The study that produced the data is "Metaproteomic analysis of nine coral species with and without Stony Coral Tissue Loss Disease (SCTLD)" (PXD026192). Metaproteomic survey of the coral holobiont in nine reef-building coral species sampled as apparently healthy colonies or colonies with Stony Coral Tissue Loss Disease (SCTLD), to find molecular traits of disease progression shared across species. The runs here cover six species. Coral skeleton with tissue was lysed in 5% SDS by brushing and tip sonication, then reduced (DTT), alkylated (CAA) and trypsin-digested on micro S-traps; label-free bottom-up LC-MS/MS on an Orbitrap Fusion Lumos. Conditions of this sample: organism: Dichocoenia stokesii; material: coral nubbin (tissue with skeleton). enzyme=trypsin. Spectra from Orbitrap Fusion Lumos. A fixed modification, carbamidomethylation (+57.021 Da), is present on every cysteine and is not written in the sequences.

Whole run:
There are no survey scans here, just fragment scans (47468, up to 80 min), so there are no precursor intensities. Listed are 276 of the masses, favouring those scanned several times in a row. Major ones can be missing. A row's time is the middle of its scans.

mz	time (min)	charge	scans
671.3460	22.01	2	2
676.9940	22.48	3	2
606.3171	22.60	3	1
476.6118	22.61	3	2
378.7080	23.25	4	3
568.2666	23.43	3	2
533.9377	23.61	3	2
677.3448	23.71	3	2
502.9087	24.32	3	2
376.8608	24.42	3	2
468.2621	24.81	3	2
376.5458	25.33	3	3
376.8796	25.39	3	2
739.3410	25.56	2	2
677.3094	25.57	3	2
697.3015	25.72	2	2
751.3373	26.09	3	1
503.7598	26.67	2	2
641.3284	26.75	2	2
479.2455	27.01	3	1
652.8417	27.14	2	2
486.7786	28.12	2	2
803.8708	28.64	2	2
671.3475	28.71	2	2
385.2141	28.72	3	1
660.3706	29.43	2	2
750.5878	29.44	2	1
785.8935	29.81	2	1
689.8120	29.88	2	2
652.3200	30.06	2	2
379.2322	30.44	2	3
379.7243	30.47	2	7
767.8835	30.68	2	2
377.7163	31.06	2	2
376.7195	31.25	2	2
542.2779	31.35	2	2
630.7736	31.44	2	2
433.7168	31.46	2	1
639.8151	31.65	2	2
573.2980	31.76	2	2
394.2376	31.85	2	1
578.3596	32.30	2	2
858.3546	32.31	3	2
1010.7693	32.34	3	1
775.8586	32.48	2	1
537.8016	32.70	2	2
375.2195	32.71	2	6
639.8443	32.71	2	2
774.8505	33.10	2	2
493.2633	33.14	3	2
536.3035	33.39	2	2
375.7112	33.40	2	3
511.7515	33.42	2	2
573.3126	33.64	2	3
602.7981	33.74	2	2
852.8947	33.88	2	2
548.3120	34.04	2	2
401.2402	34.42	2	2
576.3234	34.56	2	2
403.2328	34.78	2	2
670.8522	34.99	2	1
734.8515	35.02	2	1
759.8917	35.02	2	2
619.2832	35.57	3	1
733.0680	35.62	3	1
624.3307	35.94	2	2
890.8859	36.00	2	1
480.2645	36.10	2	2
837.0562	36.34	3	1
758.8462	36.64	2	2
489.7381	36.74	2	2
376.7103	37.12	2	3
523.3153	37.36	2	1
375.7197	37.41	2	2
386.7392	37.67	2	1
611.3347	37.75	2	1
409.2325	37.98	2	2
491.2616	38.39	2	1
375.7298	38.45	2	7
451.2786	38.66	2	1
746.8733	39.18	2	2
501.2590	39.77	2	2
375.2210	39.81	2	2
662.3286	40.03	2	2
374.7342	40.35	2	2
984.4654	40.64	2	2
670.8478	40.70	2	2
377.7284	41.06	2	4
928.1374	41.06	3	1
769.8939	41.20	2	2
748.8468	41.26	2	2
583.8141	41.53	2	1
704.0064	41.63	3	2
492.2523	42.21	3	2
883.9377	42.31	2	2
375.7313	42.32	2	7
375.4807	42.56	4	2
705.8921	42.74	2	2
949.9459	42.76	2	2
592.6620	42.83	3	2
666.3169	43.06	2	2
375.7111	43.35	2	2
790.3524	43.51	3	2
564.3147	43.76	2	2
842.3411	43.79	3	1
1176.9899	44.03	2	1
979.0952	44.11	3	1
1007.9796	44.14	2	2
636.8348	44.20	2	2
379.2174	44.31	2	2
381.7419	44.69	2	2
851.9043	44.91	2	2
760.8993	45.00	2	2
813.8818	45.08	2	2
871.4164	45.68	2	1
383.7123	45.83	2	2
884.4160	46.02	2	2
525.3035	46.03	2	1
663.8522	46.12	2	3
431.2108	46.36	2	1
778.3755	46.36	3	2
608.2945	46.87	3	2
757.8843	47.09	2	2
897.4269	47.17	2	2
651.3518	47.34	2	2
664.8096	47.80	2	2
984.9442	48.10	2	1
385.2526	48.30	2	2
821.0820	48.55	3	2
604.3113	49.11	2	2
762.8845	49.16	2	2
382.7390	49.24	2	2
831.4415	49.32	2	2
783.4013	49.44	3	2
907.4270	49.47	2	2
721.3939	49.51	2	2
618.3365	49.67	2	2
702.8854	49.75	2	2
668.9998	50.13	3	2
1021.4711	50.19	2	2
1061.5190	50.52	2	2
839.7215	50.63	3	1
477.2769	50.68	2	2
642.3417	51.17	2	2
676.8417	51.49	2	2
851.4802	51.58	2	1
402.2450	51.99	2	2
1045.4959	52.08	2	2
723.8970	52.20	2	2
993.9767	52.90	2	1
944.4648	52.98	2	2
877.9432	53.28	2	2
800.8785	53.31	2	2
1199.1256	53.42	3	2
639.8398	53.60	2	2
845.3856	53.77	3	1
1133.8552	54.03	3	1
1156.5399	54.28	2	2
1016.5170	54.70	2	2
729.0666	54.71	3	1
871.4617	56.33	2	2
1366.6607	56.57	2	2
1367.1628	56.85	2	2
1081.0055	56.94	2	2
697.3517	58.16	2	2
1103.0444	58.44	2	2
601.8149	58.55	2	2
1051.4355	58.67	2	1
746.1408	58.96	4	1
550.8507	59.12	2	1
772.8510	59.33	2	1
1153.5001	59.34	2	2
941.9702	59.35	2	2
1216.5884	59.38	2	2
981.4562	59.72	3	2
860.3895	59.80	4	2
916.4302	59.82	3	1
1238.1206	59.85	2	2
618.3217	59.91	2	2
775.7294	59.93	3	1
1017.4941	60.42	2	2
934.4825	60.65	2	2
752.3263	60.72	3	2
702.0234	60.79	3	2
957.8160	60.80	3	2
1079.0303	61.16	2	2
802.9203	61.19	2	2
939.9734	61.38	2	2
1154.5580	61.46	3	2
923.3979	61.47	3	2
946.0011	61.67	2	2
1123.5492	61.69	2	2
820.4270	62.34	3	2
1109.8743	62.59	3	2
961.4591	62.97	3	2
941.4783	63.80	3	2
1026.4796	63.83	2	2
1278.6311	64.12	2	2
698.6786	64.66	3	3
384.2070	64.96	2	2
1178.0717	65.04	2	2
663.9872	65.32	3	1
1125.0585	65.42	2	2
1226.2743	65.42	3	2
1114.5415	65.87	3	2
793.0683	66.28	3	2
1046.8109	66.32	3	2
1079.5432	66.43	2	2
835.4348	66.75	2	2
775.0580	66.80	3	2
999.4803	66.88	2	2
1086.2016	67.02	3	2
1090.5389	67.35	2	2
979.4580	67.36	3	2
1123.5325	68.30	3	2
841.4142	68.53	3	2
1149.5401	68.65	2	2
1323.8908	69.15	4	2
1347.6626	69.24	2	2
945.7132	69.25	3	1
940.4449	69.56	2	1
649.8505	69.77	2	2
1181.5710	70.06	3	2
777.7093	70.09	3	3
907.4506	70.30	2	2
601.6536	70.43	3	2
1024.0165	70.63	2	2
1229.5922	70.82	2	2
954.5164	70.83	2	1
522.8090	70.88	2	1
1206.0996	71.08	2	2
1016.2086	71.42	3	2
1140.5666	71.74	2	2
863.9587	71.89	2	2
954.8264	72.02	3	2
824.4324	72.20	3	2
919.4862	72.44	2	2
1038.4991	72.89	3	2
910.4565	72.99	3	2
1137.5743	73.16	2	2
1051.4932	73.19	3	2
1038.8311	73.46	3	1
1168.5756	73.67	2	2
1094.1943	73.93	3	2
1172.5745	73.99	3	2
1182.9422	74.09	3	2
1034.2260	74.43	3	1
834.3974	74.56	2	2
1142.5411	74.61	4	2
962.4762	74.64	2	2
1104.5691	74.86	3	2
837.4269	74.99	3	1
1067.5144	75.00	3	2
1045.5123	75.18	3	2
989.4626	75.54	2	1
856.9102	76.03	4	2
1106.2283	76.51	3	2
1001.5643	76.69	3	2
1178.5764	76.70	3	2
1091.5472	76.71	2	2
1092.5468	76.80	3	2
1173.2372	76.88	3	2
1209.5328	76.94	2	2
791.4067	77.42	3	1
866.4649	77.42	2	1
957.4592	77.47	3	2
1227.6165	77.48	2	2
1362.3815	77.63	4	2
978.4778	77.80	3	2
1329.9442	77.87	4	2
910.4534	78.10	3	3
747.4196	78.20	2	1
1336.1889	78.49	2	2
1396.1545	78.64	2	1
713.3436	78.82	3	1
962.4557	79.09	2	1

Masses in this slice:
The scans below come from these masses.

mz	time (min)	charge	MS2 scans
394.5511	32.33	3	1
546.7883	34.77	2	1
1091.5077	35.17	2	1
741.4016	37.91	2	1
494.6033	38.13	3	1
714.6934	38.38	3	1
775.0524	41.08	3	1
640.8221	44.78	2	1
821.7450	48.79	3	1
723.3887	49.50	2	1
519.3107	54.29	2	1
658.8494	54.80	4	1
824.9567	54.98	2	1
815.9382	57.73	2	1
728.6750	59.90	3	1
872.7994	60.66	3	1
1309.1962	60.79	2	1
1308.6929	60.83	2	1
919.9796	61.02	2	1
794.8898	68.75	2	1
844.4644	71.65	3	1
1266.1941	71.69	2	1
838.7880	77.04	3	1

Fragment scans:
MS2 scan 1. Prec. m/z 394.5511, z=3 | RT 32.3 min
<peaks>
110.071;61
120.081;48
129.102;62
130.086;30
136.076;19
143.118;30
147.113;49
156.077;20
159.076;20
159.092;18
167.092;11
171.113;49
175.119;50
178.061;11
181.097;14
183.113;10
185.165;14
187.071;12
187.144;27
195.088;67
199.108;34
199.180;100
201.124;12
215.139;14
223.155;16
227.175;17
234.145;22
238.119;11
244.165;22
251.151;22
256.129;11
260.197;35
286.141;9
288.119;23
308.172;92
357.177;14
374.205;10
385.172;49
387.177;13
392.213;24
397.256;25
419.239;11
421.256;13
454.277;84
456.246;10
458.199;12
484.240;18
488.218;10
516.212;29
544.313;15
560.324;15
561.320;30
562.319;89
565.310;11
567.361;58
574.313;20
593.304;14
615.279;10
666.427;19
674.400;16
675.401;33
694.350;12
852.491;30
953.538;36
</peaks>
Proposed sequence: MPTGEVLGHIK
Probability correct: 99%
Annotation:
  110.071 immonium H
  129.102 y1-H2O
  130.086 y1-NH3
  147.113 y1
  238.119 int(PTG-H2O)
  256.129 int(PTG)
  260.197 y2
  286.141 int(GEV)
  288.119 int(TGE)
  308.172 int(LGH)
  385.172 int(PTGE)
  397.256 y3
  421.256 int(LGHI)
  454.277 y4
  484.240 int(PTGEV)
  488.218 a5
  516.212 b5
  567.361 y5
  615.279 b6
  666.427 y6
  852.491 y8
  953.538 y9

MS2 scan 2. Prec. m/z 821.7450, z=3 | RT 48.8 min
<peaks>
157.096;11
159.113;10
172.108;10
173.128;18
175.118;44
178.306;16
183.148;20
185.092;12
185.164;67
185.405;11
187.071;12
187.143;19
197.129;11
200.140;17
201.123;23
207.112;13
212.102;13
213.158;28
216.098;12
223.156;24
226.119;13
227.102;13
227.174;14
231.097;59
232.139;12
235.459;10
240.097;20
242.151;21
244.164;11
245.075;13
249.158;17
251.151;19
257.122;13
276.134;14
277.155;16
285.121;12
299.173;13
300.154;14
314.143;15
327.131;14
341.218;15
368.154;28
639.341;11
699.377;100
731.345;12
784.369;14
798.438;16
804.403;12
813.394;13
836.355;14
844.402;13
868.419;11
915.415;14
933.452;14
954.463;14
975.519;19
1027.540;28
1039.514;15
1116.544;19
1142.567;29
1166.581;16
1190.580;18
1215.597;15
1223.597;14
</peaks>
Proposed sequence: unassigned

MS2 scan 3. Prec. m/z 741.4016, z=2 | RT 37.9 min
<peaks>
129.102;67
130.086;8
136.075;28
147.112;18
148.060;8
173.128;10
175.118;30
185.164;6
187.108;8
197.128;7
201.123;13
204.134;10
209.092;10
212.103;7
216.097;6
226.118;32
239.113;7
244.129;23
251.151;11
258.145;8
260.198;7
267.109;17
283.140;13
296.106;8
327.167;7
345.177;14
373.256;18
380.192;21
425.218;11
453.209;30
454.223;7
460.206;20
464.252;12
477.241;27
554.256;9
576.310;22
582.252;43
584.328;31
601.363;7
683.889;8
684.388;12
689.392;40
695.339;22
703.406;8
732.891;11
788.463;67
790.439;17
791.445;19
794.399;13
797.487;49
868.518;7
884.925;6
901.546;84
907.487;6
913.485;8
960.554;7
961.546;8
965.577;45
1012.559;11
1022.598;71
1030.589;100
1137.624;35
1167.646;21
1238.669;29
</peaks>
Proposed sequence: DKTDGPAPVIDVVR
Probability correct: 99%
Annotation:
  175.118 y1
  226.118 b2-H2O
  244.129 b2
  327.167 b3-H2O
  345.177 b3
  373.256 y3
  460.206 b4
  601.363 y5
  683.889 y13^2
  684.388 y13^2 iso1
  732.891 precursor-NH3^2
  797.487 y7
  868.518 y8
  965.577 y9
  1022.598 y10
  1137.624 y11
  1238.669 y12
Likely interfering peptide: TDVHEIVLVGGSTR/2 at m/z 741.90, with b4 453.209, y5 477.241, y6 576.310, b5 582.252, y7 689.392, b6 695.339, y8 788.463, b7 794.399, y9 901.546, b8 907.487, y10 1030.589, y11 1167.646

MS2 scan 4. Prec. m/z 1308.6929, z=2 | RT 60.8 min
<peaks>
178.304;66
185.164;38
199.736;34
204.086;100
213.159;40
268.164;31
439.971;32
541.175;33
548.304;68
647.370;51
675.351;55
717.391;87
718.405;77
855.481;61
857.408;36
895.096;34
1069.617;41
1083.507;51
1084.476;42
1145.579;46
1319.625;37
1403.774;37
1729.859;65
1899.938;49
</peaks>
Proposed sequence: VLNDKFGIEEGLMTTIHAVTATQK
Probability correct: 90%
Annotation:
  185.164 a2
  213.159 b2
  548.304 y5
  647.370 y6
  717.391 b6
  718.405 y7
  855.481 y8
  1069.617 y10
  1145.579 b10
  1729.859 y16

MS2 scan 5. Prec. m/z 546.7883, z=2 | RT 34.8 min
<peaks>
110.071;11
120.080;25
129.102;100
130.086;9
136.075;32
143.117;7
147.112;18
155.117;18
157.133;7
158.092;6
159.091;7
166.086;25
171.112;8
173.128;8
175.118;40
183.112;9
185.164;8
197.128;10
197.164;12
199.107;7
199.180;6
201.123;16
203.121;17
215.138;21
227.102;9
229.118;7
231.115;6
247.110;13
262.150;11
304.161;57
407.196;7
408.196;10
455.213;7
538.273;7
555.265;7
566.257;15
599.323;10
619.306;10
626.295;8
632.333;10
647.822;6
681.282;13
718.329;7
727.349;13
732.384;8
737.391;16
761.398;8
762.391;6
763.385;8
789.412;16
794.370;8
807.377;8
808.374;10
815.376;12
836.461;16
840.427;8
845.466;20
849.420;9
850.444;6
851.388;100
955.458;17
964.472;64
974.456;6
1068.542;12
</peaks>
Proposed sequence: KLGLDFDER
Probability correct: 99%
Annotation:
  120.080 immonium F
  158.092 y1-NH3
  175.118 y1
  304.161 y2
  538.273 precursor-NH3^2
  566.257 y4
  681.282 y5
  789.412 b7
  794.370 y6
  851.388 y7
  964.472 y8

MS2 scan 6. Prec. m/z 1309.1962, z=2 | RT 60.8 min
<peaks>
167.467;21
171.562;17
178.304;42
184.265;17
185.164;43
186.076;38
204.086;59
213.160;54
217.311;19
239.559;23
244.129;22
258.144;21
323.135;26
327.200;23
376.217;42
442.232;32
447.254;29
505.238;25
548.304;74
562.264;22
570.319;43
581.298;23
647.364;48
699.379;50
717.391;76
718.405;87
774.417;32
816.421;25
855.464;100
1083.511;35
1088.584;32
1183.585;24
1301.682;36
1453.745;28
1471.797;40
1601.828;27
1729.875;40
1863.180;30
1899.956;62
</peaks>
Proposed sequence: VLNDKFGIEEGLMTTIHAVTATQK selected as M+1
Probability correct: 99%
Annotation:
  185.164 a2
  213.160 b2
  244.129 int(DK)
  258.144 y2-NH3
  327.200 b3
  376.217 y3
  442.232 b4
  447.254 y4
  505.238 int(NDKF)
  548.304 y5
  570.319 b5
  647.364 y6
  699.379 b6-H2O
  717.391 b6
  718.405 y7
  774.417 b7
  855.464 y8
  1301.682 y12
  1471.797 y14
  1729.875 y16
  1899.956 y18

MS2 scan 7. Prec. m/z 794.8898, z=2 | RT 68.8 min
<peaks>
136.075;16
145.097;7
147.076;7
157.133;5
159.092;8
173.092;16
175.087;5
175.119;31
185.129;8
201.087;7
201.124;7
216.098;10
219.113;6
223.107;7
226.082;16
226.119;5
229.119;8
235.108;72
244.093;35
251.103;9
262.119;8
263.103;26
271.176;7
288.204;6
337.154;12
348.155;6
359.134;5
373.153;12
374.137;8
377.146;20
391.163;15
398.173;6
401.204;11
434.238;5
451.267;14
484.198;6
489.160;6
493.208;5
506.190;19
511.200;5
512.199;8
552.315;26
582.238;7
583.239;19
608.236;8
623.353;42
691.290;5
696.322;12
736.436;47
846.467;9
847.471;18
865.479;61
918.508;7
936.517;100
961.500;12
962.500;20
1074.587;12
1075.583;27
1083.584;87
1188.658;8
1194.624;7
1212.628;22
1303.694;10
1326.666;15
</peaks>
Proposed sequence: DFNEFAELATYIR
Probability correct: 99%
Annotation:
  136.075 immonium Y
  145.097 int(AT-CO)
  157.133 int(LA-CO)
  173.092 int(AT)
  175.119 y1
  185.129 int(LA)
  201.087 int(AE)
  216.098 int(NE-CO)
  219.113 int(FA)
  226.082 int(NE-H2O)
  235.108 a2
  244.093 int(NE)
  262.119 int(FN)
  263.103 b2
  271.176 y2-NH3
  288.204 y2
  348.155 int(EFA)
  359.134 b3-H2O
  373.153 int(FNE-H2O)
  377.146 b3
  391.163 int(FNE)
  434.238 y3-NH3
  451.267 y3
  489.160 b4-NH3
  506.190 b4
  552.315 y4
  623.353 y5
  736.436 y6
  847.471 y7-H2O
  865.479 y7
  918.508 y8-H2O
  936.517 y8
  1083.584 y9
  1194.624 y10-H2O
  1212.628 y10
  1326.666 y11

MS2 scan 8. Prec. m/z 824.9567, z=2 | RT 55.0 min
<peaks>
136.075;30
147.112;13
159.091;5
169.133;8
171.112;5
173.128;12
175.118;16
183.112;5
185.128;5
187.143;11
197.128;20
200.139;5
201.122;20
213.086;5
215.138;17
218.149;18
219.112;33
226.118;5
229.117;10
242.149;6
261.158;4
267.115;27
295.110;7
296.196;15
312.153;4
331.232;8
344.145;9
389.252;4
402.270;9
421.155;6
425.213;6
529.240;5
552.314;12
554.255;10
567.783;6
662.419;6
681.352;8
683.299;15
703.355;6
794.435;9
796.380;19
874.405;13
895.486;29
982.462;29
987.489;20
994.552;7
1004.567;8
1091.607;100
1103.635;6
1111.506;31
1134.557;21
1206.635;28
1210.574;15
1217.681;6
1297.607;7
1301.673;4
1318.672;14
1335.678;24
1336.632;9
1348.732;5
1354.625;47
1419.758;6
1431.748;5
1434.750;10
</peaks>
Proposed sequence: KTAMNVNDLFLAIAK
Probability correct: 50%
Lower-ranked matches: KTAMNVNDIFLAIAK [50%]
I/L variants: identical fragment masses.
Annotation, assuming the first:
  147.112 y1
  200.139 y2-H2O
  201.122 y2-NH3
  218.149 y2
  331.232 y3
  402.270 y4
  529.240 b5-NH3
  567.783 b10^2
  662.419 y6
  874.405 b8
  987.489 b9
  1004.567 y9
  1103.635 y10
  1134.557 b10
  1217.681 y11
  1318.672 b12
  1348.732 y12
  1419.758 y13
  1431.748 b13

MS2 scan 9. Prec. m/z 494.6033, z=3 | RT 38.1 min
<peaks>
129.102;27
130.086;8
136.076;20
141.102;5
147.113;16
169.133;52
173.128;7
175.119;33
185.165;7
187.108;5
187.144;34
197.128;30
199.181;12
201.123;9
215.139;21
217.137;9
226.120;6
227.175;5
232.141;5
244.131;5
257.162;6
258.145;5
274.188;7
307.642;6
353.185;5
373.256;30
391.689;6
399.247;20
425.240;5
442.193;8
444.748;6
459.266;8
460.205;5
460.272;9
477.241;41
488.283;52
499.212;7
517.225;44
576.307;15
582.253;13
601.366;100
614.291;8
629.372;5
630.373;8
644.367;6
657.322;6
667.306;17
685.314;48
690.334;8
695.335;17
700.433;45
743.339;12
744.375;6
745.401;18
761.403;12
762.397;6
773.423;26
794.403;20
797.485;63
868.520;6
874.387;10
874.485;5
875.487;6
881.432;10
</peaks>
Same neutral mass as scan 3, in a different charge state and at about the same time. Shared peaks include scan 3's b2, b4, y1, y3, y5, y7 and y8.
Proposed sequence: DKTDGPAPVIDVVR
Probability correct: 99%
Annotation:
  169.133 int(PV-CO)
  175.119 y1
  197.128 int(PV)
  226.120 b2-H2O
  244.131 b2
  257.162 y2-NH3
  274.188 y2
  307.642 b6^2
  373.256 y3
  391.689 b8^2
  399.247 y7^2
  425.240 int(PVID)
  442.193 b4-H2O
  460.205 b4
  488.283 y4
  499.212 b5-H2O
  517.225 b5
  601.366 y5
  657.322 a7
  667.306 b7-H2O
  685.314 b7
  700.433 y6
  797.485 y7
  868.520 y8
  881.432 b9
Likely interfering peptide: TDVHEIVLVGGSTR/3 at m/z 494.94, with y5 477.241, y6 576.307, b5 582.253, b6 695.335, b7 794.403

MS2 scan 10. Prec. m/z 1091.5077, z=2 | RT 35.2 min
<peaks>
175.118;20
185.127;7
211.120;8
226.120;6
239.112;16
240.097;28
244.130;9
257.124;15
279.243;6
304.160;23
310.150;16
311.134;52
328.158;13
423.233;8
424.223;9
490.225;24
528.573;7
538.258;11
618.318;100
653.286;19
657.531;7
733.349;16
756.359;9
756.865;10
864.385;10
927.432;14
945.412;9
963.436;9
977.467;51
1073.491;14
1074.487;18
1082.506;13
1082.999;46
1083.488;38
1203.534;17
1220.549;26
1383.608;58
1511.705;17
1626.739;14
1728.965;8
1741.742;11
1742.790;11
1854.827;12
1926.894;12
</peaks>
Proposed sequence: QQALDDKYQDLMDKGEER
Probability correct: 99%
Annotation:
  175.118 y1
  185.127 int(AL)
  239.112 b2-H2O
  240.097 b2-NH3
  244.130 int(DK)
  257.124 b2
  304.160 y2
  310.150 b3-H2O
  311.134 b3-NH3
  328.158 b3
  423.233 b4-H2O
  424.223 b4-NH3
  490.225 y4
  538.258 b5-H2O
  618.318 y5
  653.286 b6-H2O
  733.349 y6
  756.359 y12^2
  756.865 y12^2 iso1
  864.385 y7
  963.436 y16^2
  977.467 y8
  1073.491 b9-NH3
  1074.487 y9-H2O
  1082.506 precursor-H2O^2
  1082.999 precursor-NH3^2
  1203.534 y10-NH3
  1220.549 y10
  1383.608 y11
  1511.705 y12
  1626.739 y13
  1741.742 y14
  1854.827 y15

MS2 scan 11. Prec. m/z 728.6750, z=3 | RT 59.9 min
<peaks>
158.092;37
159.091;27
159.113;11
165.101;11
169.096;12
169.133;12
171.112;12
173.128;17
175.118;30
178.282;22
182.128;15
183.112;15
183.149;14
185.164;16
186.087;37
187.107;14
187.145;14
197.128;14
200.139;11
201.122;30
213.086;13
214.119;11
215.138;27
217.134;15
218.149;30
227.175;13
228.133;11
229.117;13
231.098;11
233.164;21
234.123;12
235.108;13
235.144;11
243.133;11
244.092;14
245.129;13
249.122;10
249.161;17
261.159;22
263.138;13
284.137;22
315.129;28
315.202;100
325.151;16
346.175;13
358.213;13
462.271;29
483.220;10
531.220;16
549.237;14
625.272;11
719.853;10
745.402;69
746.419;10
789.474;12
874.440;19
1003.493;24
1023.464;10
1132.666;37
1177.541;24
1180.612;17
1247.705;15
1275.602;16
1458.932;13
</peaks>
Proposed sequence: NAEFSVNFGSQEEPWFPAK
Probability correct: 99%
Annotation:
  158.092 a2
  159.091 immonium W
  186.087 b2
  200.139 y2-H2O
  201.122 y2-NH3
  218.149 y2
  315.129 b3
  315.202 y3
  462.271 y4
  531.220 b5-H2O
  549.237 b5
  745.402 y6
  874.440 y7
  1003.493 y8
  1275.602 y11

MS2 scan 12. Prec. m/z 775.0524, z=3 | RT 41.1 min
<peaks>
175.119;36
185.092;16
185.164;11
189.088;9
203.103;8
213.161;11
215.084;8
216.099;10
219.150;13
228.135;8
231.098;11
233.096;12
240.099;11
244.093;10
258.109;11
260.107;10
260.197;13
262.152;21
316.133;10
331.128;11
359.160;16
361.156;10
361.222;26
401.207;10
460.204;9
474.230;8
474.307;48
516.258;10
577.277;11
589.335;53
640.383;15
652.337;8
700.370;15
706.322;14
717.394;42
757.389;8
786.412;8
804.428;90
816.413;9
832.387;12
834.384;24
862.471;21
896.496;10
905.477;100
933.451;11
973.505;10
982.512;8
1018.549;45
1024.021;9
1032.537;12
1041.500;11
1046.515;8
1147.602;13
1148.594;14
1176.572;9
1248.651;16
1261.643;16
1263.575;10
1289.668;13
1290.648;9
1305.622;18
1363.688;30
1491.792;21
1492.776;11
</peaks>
Proposed sequence: GAMTTEQIKN(deam)TELTSQDIVSR
Probability correct: 98%
Annotation:
  175.119 y1
  185.092 int(TT-H2O)
  185.164 int(IV-CO)
  189.088 int(TS)
  203.103 int(TT)
  213.161 int(IV)
  215.084 int(MT-H2O)
  216.099 int(SQ)
  231.098 int(TE)
  233.096 int(MT)
  240.099 int(EQ-H2O)
  244.093 int(QD)
  258.109 int(EQ)
  260.107 b3
  262.152 y2
  331.128 int(SQD)
  359.160 int(TEQ)
  361.156 b4
  361.222 y3
  460.204 int(TTEQ)
  474.307 y4
  589.335 y5
  700.370 y6-NH3
  717.394 y6
  786.412 y7-H2O
  804.428 y7
  832.387 b8
  905.477 y8
  973.505 y17-NH3^2
  1018.549 y9
  1024.021 y18-NH3^2
  1032.537 y18^2
  1147.602 y10
  1176.572 b11
  1248.651 y11
  1305.622 b12
  1363.688 y12
  1491.792 y13

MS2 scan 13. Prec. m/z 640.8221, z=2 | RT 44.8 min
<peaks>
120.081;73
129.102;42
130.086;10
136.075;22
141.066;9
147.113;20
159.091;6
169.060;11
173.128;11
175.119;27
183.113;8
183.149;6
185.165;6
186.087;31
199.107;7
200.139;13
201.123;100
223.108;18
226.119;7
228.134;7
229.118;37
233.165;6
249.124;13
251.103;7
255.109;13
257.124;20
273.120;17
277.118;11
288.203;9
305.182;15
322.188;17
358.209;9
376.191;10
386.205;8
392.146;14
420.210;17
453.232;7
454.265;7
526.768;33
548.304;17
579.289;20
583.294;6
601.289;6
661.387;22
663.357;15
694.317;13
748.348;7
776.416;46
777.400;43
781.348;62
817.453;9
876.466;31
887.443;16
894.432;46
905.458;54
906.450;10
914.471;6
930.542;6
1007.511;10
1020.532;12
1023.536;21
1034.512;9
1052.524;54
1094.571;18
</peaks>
Proposed sequence: DLFEDLKDGTK
Probability correct: 99%
Annotation:
  120.081 immonium F
  129.102 y1-H2O
  130.086 y1-NH3
  147.113 y1
  201.123 a2
  229.118 b2
  249.124 int(FE-CO)
  277.118 int(FE)
  305.182 y3
  376.191 b3
  392.146 int(FED)
  420.210 y4
  453.232 y8^2
  526.768 y9^2
  548.304 y5
  661.387 y6
  776.416 y7
  887.443 y8-H2O
  905.458 y8
  1034.512 y9-H2O
  1052.524 y9

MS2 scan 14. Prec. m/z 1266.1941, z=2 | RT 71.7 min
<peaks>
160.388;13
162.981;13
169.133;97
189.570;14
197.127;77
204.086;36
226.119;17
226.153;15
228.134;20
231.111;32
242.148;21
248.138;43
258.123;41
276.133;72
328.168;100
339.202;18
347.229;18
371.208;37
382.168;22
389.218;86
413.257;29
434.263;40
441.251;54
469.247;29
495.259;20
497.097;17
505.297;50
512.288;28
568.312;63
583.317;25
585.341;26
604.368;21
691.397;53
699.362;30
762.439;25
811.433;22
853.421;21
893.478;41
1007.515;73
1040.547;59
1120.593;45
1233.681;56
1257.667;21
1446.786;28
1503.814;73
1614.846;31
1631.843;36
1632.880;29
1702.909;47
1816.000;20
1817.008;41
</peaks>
Proposed sequence: QFLPIMLANGGGVIINMASVASSIK
Probability correct: 99%
Annotation:
  228.134 int(IN)
  248.138 a2
  258.123 b2-H2O
  276.133 b2
  347.229 y3
  371.208 b3-H2O
  389.218 b3
  434.263 y4
  469.247 b4-NH3
  505.297 y5
  604.368 y6
  691.397 y7
  762.439 y8
  893.478 y9
  1007.515 y10
  1120.593 y11
  1233.681 y12
  1257.667 precursor-NH3^2
  1446.786 y15
  1503.814 y16

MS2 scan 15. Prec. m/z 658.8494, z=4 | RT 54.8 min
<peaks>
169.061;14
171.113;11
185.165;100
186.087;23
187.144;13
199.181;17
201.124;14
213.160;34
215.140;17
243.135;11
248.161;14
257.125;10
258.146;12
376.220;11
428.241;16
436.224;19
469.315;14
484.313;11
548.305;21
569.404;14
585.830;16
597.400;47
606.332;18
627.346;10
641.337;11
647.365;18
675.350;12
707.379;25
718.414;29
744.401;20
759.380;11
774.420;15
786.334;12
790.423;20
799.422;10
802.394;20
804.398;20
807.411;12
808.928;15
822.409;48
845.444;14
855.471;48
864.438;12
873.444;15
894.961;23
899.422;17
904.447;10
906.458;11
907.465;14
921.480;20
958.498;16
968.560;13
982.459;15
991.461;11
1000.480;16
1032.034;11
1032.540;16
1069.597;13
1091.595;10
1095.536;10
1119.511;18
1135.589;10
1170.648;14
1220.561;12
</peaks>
Against scan 4, this peptide measures about 16.00 Da heavier. Recurring here: scan 4's b2, y5, y6, y7, y8 and y10.
Proposed sequence: VLNDKFGIEEGLM(ox)TTIHAVTATQK
Probability correct: 99%
Annotation:
  171.113 int(GI)
  185.165 a2
  187.144 int(TI-CO)
  201.124 int(VT)
  213.160 b2
  215.140 int(TI)
  243.135 int(IE)
  258.146 y2-NH3
  376.220 y3
  428.241 y8^2
  548.305 y5
  585.830 y11^2
  647.365 y6
  707.379 y13-NH3^2
  718.414 y7
  744.401 y14^2
  774.420 b7
  807.411 y22^3
  808.928 y15^2
  855.471 y8
  864.438 y16-H2O^2
  873.444 y16^2
  921.480 y17-NH3^2
  958.498 y18^2
  968.560 y9
  1032.034 y19^2
  1032.540 y19^2 iso1
  1069.597 y10
  1170.648 y11

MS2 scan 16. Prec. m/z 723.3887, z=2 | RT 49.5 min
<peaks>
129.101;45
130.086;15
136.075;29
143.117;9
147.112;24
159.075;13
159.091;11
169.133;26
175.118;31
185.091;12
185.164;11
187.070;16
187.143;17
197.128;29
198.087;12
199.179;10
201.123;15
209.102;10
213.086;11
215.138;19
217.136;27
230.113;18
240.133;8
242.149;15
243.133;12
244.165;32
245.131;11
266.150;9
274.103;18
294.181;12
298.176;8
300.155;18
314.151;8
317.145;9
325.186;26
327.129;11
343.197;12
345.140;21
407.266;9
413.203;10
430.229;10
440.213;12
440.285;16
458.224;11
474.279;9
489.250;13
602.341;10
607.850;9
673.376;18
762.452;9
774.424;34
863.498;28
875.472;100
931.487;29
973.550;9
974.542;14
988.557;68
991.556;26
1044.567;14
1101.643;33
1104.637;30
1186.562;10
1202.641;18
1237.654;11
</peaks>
Proposed sequence: ASGELLTTAQWIR
Probability correct: 99%
Annotation:
  159.075 b2
  159.091 immonium W
  175.118 y1
  198.087 b3-H2O
  274.103 int(SGE)
  300.155 int(GEL)
  317.145 a4
  327.129 b4-H2O
  345.140 b4
  430.229 a5
  440.213 b5-H2O
  458.224 b5
  474.279 y3
  602.341 y4
  673.376 y5
  774.424 y6
  875.472 y7
  988.557 y8
  1101.643 y9

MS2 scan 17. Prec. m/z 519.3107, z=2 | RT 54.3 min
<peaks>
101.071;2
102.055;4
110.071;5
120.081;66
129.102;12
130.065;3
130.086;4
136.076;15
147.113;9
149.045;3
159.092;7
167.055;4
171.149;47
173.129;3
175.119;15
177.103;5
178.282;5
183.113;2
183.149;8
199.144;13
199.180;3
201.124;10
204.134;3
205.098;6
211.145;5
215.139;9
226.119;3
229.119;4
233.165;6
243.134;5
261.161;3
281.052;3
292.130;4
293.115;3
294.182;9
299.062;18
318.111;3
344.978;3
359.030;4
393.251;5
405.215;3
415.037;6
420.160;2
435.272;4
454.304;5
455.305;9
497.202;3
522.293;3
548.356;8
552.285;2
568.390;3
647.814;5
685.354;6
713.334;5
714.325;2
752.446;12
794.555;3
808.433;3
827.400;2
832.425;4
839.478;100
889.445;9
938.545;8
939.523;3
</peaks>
Proposed sequence: VVSGFLFLR
Probability correct: 85%
Annotation:
  120.081 immonium F
  171.149 a2
  175.119 y1
  177.103 int(GF-CO)
  199.144 b2
  205.098 int(GF)
  233.165 int(FL-CO)
  261.161 int(FL)
  292.130 int(SGF)
  405.215 int(SGFL)
  435.272 y3
  548.356 y4
  752.446 y6
  839.478 y7
  938.545 y8

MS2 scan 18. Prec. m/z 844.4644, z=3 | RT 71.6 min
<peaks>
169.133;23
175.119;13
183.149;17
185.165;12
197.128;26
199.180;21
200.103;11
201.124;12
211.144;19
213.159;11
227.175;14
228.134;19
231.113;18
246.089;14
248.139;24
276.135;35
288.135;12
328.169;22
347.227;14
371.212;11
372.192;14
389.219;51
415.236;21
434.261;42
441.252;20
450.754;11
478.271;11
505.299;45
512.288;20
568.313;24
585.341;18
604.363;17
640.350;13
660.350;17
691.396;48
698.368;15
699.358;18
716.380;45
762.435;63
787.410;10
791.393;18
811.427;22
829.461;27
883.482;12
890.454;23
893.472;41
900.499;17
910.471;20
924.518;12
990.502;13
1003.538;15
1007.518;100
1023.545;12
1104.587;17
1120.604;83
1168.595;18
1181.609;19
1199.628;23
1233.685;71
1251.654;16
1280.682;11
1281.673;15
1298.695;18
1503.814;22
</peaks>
The same neutral mass as scan 14, in a different charge state and at about the same time. Shared peaks include that scan's y6, y7, y8, y9, y10, y11, y12 and y16.
Proposed sequence: QFLPIMLANGGGVIINMASVASSIK
Probability correct: 99%
Annotation:
  183.149 int(LP-CO)
  185.165 int(VI-CO)
  199.180 int(II-CO)
  201.124 int(SI)
  211.144 int(LP)
  213.159 int(VI)
  227.175 int(II)
  228.134 int(IN)
  246.089 int(NM)
  248.139 a2
  276.135 b2
  347.227 y3
  371.212 b3-H2O
  372.192 b3-NH3
  389.219 b3
  434.261 y4
  505.299 y5
  604.363 y6
  640.350 int(PIMLAN)
  691.396 y7
  762.435 y8
  893.472 y9
  990.502 y10-NH3
  1007.518 y10
  1023.545 y21^2
  1120.604 y11
  1181.609 b12-H2O
  1199.628 b12
  1233.685 y12
  1280.682 b13-H2O
  1281.673 b13-NH3
  1298.695 b13
  1503.814 y16

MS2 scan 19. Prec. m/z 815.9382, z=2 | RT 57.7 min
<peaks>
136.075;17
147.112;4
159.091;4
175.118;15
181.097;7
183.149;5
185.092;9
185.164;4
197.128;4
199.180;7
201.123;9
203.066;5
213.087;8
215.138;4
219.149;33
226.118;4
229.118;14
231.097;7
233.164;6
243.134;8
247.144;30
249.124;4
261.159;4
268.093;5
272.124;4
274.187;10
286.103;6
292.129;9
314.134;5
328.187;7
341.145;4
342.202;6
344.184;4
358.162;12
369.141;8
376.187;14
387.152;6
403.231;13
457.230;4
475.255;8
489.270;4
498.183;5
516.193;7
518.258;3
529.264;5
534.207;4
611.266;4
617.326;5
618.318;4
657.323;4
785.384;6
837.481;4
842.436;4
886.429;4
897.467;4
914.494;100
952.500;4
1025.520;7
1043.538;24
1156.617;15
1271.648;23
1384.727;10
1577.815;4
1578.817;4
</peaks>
Proposed sequence: VFIDLEPTVVDEVR
Probability correct: 99%
Annotation:
  175.118 y1
  201.123 int(TV)
  215.138 int(LE-CO)
  219.149 a2
  229.118 int(ID)
  233.164 int(FI-CO)
  243.134 int(LE)
  247.144 b2
  261.159 int(FI)
  274.187 y2
  342.202 int(IDL)
  358.162 int(DLE)
  376.187 int(FID)
  403.231 y3
  475.255 b4
  489.270 int(FIDL)
  518.258 y4
  617.326 y5
  897.467 b8-H2O
  914.494 y8
  1025.520 y9-H2O
  1043.538 y9
  1156.617 y10
  1271.648 y11
  1384.727 y12

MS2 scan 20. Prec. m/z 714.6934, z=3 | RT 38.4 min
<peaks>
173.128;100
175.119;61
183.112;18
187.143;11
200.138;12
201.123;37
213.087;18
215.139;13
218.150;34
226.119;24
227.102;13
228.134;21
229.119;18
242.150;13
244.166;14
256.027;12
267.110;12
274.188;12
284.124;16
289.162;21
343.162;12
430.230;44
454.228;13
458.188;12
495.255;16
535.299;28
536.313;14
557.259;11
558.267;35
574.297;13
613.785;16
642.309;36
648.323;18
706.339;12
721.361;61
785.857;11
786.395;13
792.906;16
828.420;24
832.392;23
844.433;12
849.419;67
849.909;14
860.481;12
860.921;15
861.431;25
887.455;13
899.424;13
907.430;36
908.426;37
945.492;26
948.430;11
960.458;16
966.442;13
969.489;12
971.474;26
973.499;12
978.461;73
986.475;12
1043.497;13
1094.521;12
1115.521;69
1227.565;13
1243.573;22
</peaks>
Proposed sequence: SLKDDLNLQHEQGEGGFVR
Probability correct: 99%
Annotation:
  173.128 a2
  175.119 y1
  183.112 b2-H2O
  200.138 int(LN-CO)
  201.123 b2
  228.134 int(LN)
  229.119 int(DL)
  242.150 int(LQ)
  267.110 int(HE)
  274.188 y2
  343.162 int(DLN)
  458.188 int(DDLN)
  535.299 y5
  558.267 y10^2
  613.785 y11-NH3^2
  721.361 y7
  786.395 b7
  832.392 y8-NH3
  849.419 y8
  849.909 y15^2
  907.430 y16^2
  960.458 y9-H2O
  971.474 y17^2
  978.461 y9
  1115.521 y10
  1243.573 y11

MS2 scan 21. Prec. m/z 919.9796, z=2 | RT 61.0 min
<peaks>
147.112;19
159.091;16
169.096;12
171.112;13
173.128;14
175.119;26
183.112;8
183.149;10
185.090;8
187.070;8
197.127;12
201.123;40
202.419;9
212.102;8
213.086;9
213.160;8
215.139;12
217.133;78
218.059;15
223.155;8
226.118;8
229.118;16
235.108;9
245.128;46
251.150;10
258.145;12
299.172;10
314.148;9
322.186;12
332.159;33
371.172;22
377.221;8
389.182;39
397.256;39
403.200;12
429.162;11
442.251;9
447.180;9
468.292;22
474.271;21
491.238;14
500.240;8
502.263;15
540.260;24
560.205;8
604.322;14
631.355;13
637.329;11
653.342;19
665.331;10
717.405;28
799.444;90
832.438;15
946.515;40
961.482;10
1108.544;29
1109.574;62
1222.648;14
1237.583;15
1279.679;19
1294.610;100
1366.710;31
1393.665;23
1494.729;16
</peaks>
Proposed sequence: DIPFSGIYFPAYAHLK
Probability correct: 99%
Annotation:
  147.112 y1
  201.123 a2
  229.118 b2
  258.145 int(SGI)
  314.148 int(PFS-H2O)
  322.186 int(AHL)
  332.159 int(PFS)
  389.182 int(PFSG)
  397.256 y3
  403.200 int(PAYA)
  468.292 y4
  502.263 int(PFSGI)
  631.355 y5
  653.342 int(PAYAHL)
  665.331 int(PFSGIY)
  799.444 y7
  946.515 y8
  1109.574 y9
  1222.648 y10
  1279.679 y11
  1366.710 y12

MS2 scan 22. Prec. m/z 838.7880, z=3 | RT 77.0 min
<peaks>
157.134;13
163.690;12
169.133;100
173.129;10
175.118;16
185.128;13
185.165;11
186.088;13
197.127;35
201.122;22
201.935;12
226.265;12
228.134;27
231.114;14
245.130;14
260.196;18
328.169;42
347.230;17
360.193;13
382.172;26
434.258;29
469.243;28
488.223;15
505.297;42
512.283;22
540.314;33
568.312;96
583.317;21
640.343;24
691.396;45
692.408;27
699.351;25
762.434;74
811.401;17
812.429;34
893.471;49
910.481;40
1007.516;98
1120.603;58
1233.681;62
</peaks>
Relative to scan 18, this peptide measures about 17.03 Da lighter. Shared peaks include that scan's y4, y5, y7, y8, y9, y10, y11 and y12.
Proposed sequence: (pyro)-QFLPIMLANGGGVIINMASVASSIK
Probability correct: 90%
Annotation:
  157.134 int(LA-CO)
  173.129 int(SI-CO)
  185.128 int(LA)
  186.088 int(AN)
  201.122 int(SI)
  228.134 int(IN)
  231.114 a2
  245.130 int(IM)
  260.196 y2
  347.230 y3
  434.258 y4
  469.243 b4
  505.297 y5
  640.343 int(PIMLAN)
  691.396 y7
  762.434 y8
  893.471 y9
  1007.516 y10
  1120.603 y11
  1233.681 y12

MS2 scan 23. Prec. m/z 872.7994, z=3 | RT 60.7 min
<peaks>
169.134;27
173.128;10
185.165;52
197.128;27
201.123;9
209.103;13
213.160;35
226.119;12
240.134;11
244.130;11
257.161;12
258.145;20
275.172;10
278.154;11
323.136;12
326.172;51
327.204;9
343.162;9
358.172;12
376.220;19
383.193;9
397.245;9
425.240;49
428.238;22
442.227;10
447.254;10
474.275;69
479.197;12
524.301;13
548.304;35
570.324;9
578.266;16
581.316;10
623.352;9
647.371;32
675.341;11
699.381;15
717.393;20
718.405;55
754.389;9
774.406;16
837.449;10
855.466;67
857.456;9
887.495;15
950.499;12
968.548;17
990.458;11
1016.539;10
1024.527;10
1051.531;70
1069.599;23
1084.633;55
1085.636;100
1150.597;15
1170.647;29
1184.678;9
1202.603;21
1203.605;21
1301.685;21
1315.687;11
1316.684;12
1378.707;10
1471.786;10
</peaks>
Same neutral mass as scan 4, at another charge and at about the same time. Shared peaks include scan 4's b2, b6, y5, y6, y7, y8 and y10.
Proposed sequence: VLNDKFGIEEGLMTTIHAVTATQK
Probability correct: 99%
Annotation:
  173.128 int(VT-CO)
  185.165 a2
  201.123 int(VT)
  209.103 int(HA)
  213.160 b2
  244.130 int(DK)
  257.161 y2-H2O
  258.145 y2-NH3
  275.172 y2
  327.204 b3
  343.162 int(LND)
  358.172 int(NDK)
  376.220 y3
  428.238 y8^2
  442.227 b4
  447.254 y4
  548.304 y5
  570.324 b5
  647.371 y6
  699.381 b6-H2O
  717.393 b6
  718.405 y7
  774.406 b7
  837.449 y8-H2O
  855.466 y8
  887.495 b8
  950.499 y18^2
  968.548 y9
  1016.539 b9
  1069.599 y10
  1170.647 y11
  1202.603 b11
  1203.605 b11 iso1
  1301.685 y12
  1315.687 b12
  1316.684 b12 iso1
  1471.786 y14

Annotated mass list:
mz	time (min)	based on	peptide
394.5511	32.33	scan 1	MPTGEVLGHIK
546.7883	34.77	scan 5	KLGLDFDER
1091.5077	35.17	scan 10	QQALDDKYQDLMDKGEER
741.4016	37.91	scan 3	DKTDGPAPVIDVVR
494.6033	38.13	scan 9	DKTDGPAPVIDVVR
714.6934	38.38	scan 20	SLKDDLNLQHEQGEGGFVR
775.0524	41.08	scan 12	GAMTTEQIKN(deam)TELTSQDIVSR
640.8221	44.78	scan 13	DLFEDLKDGTK
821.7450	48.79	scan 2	unknown
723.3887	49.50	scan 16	ASGELLTTAQWIR
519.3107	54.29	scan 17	VVSGFLFLR
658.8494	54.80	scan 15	VLNDKFGIEEGLM(ox)TTIHAVTATQK
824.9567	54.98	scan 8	KTAMNVNDLFLAIAK (I or L uncertain)
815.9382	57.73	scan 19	VFIDLEPTVVDEVR
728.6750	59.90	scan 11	NAEFSVNFGSQEEPWFPAK
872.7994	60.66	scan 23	VLNDKFGIEEGLMTTIHAVTATQK
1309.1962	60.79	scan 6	VLNDKFGIEEGLMTTIHAVTATQK selected as M+1
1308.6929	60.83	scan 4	VLNDKFGIEEGLMTTIHAVTATQK
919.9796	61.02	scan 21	DIPFSGIYFPAYAHLK
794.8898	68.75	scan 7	DFNEFAELATYIR
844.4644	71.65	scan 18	QFLPIMLANGGGVIINMASVASSIK
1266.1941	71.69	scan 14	QFLPIMLANGGGVIINMASVASSIK
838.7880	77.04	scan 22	(pyro)-QFLPIMLANGGGVIINMASVASSIK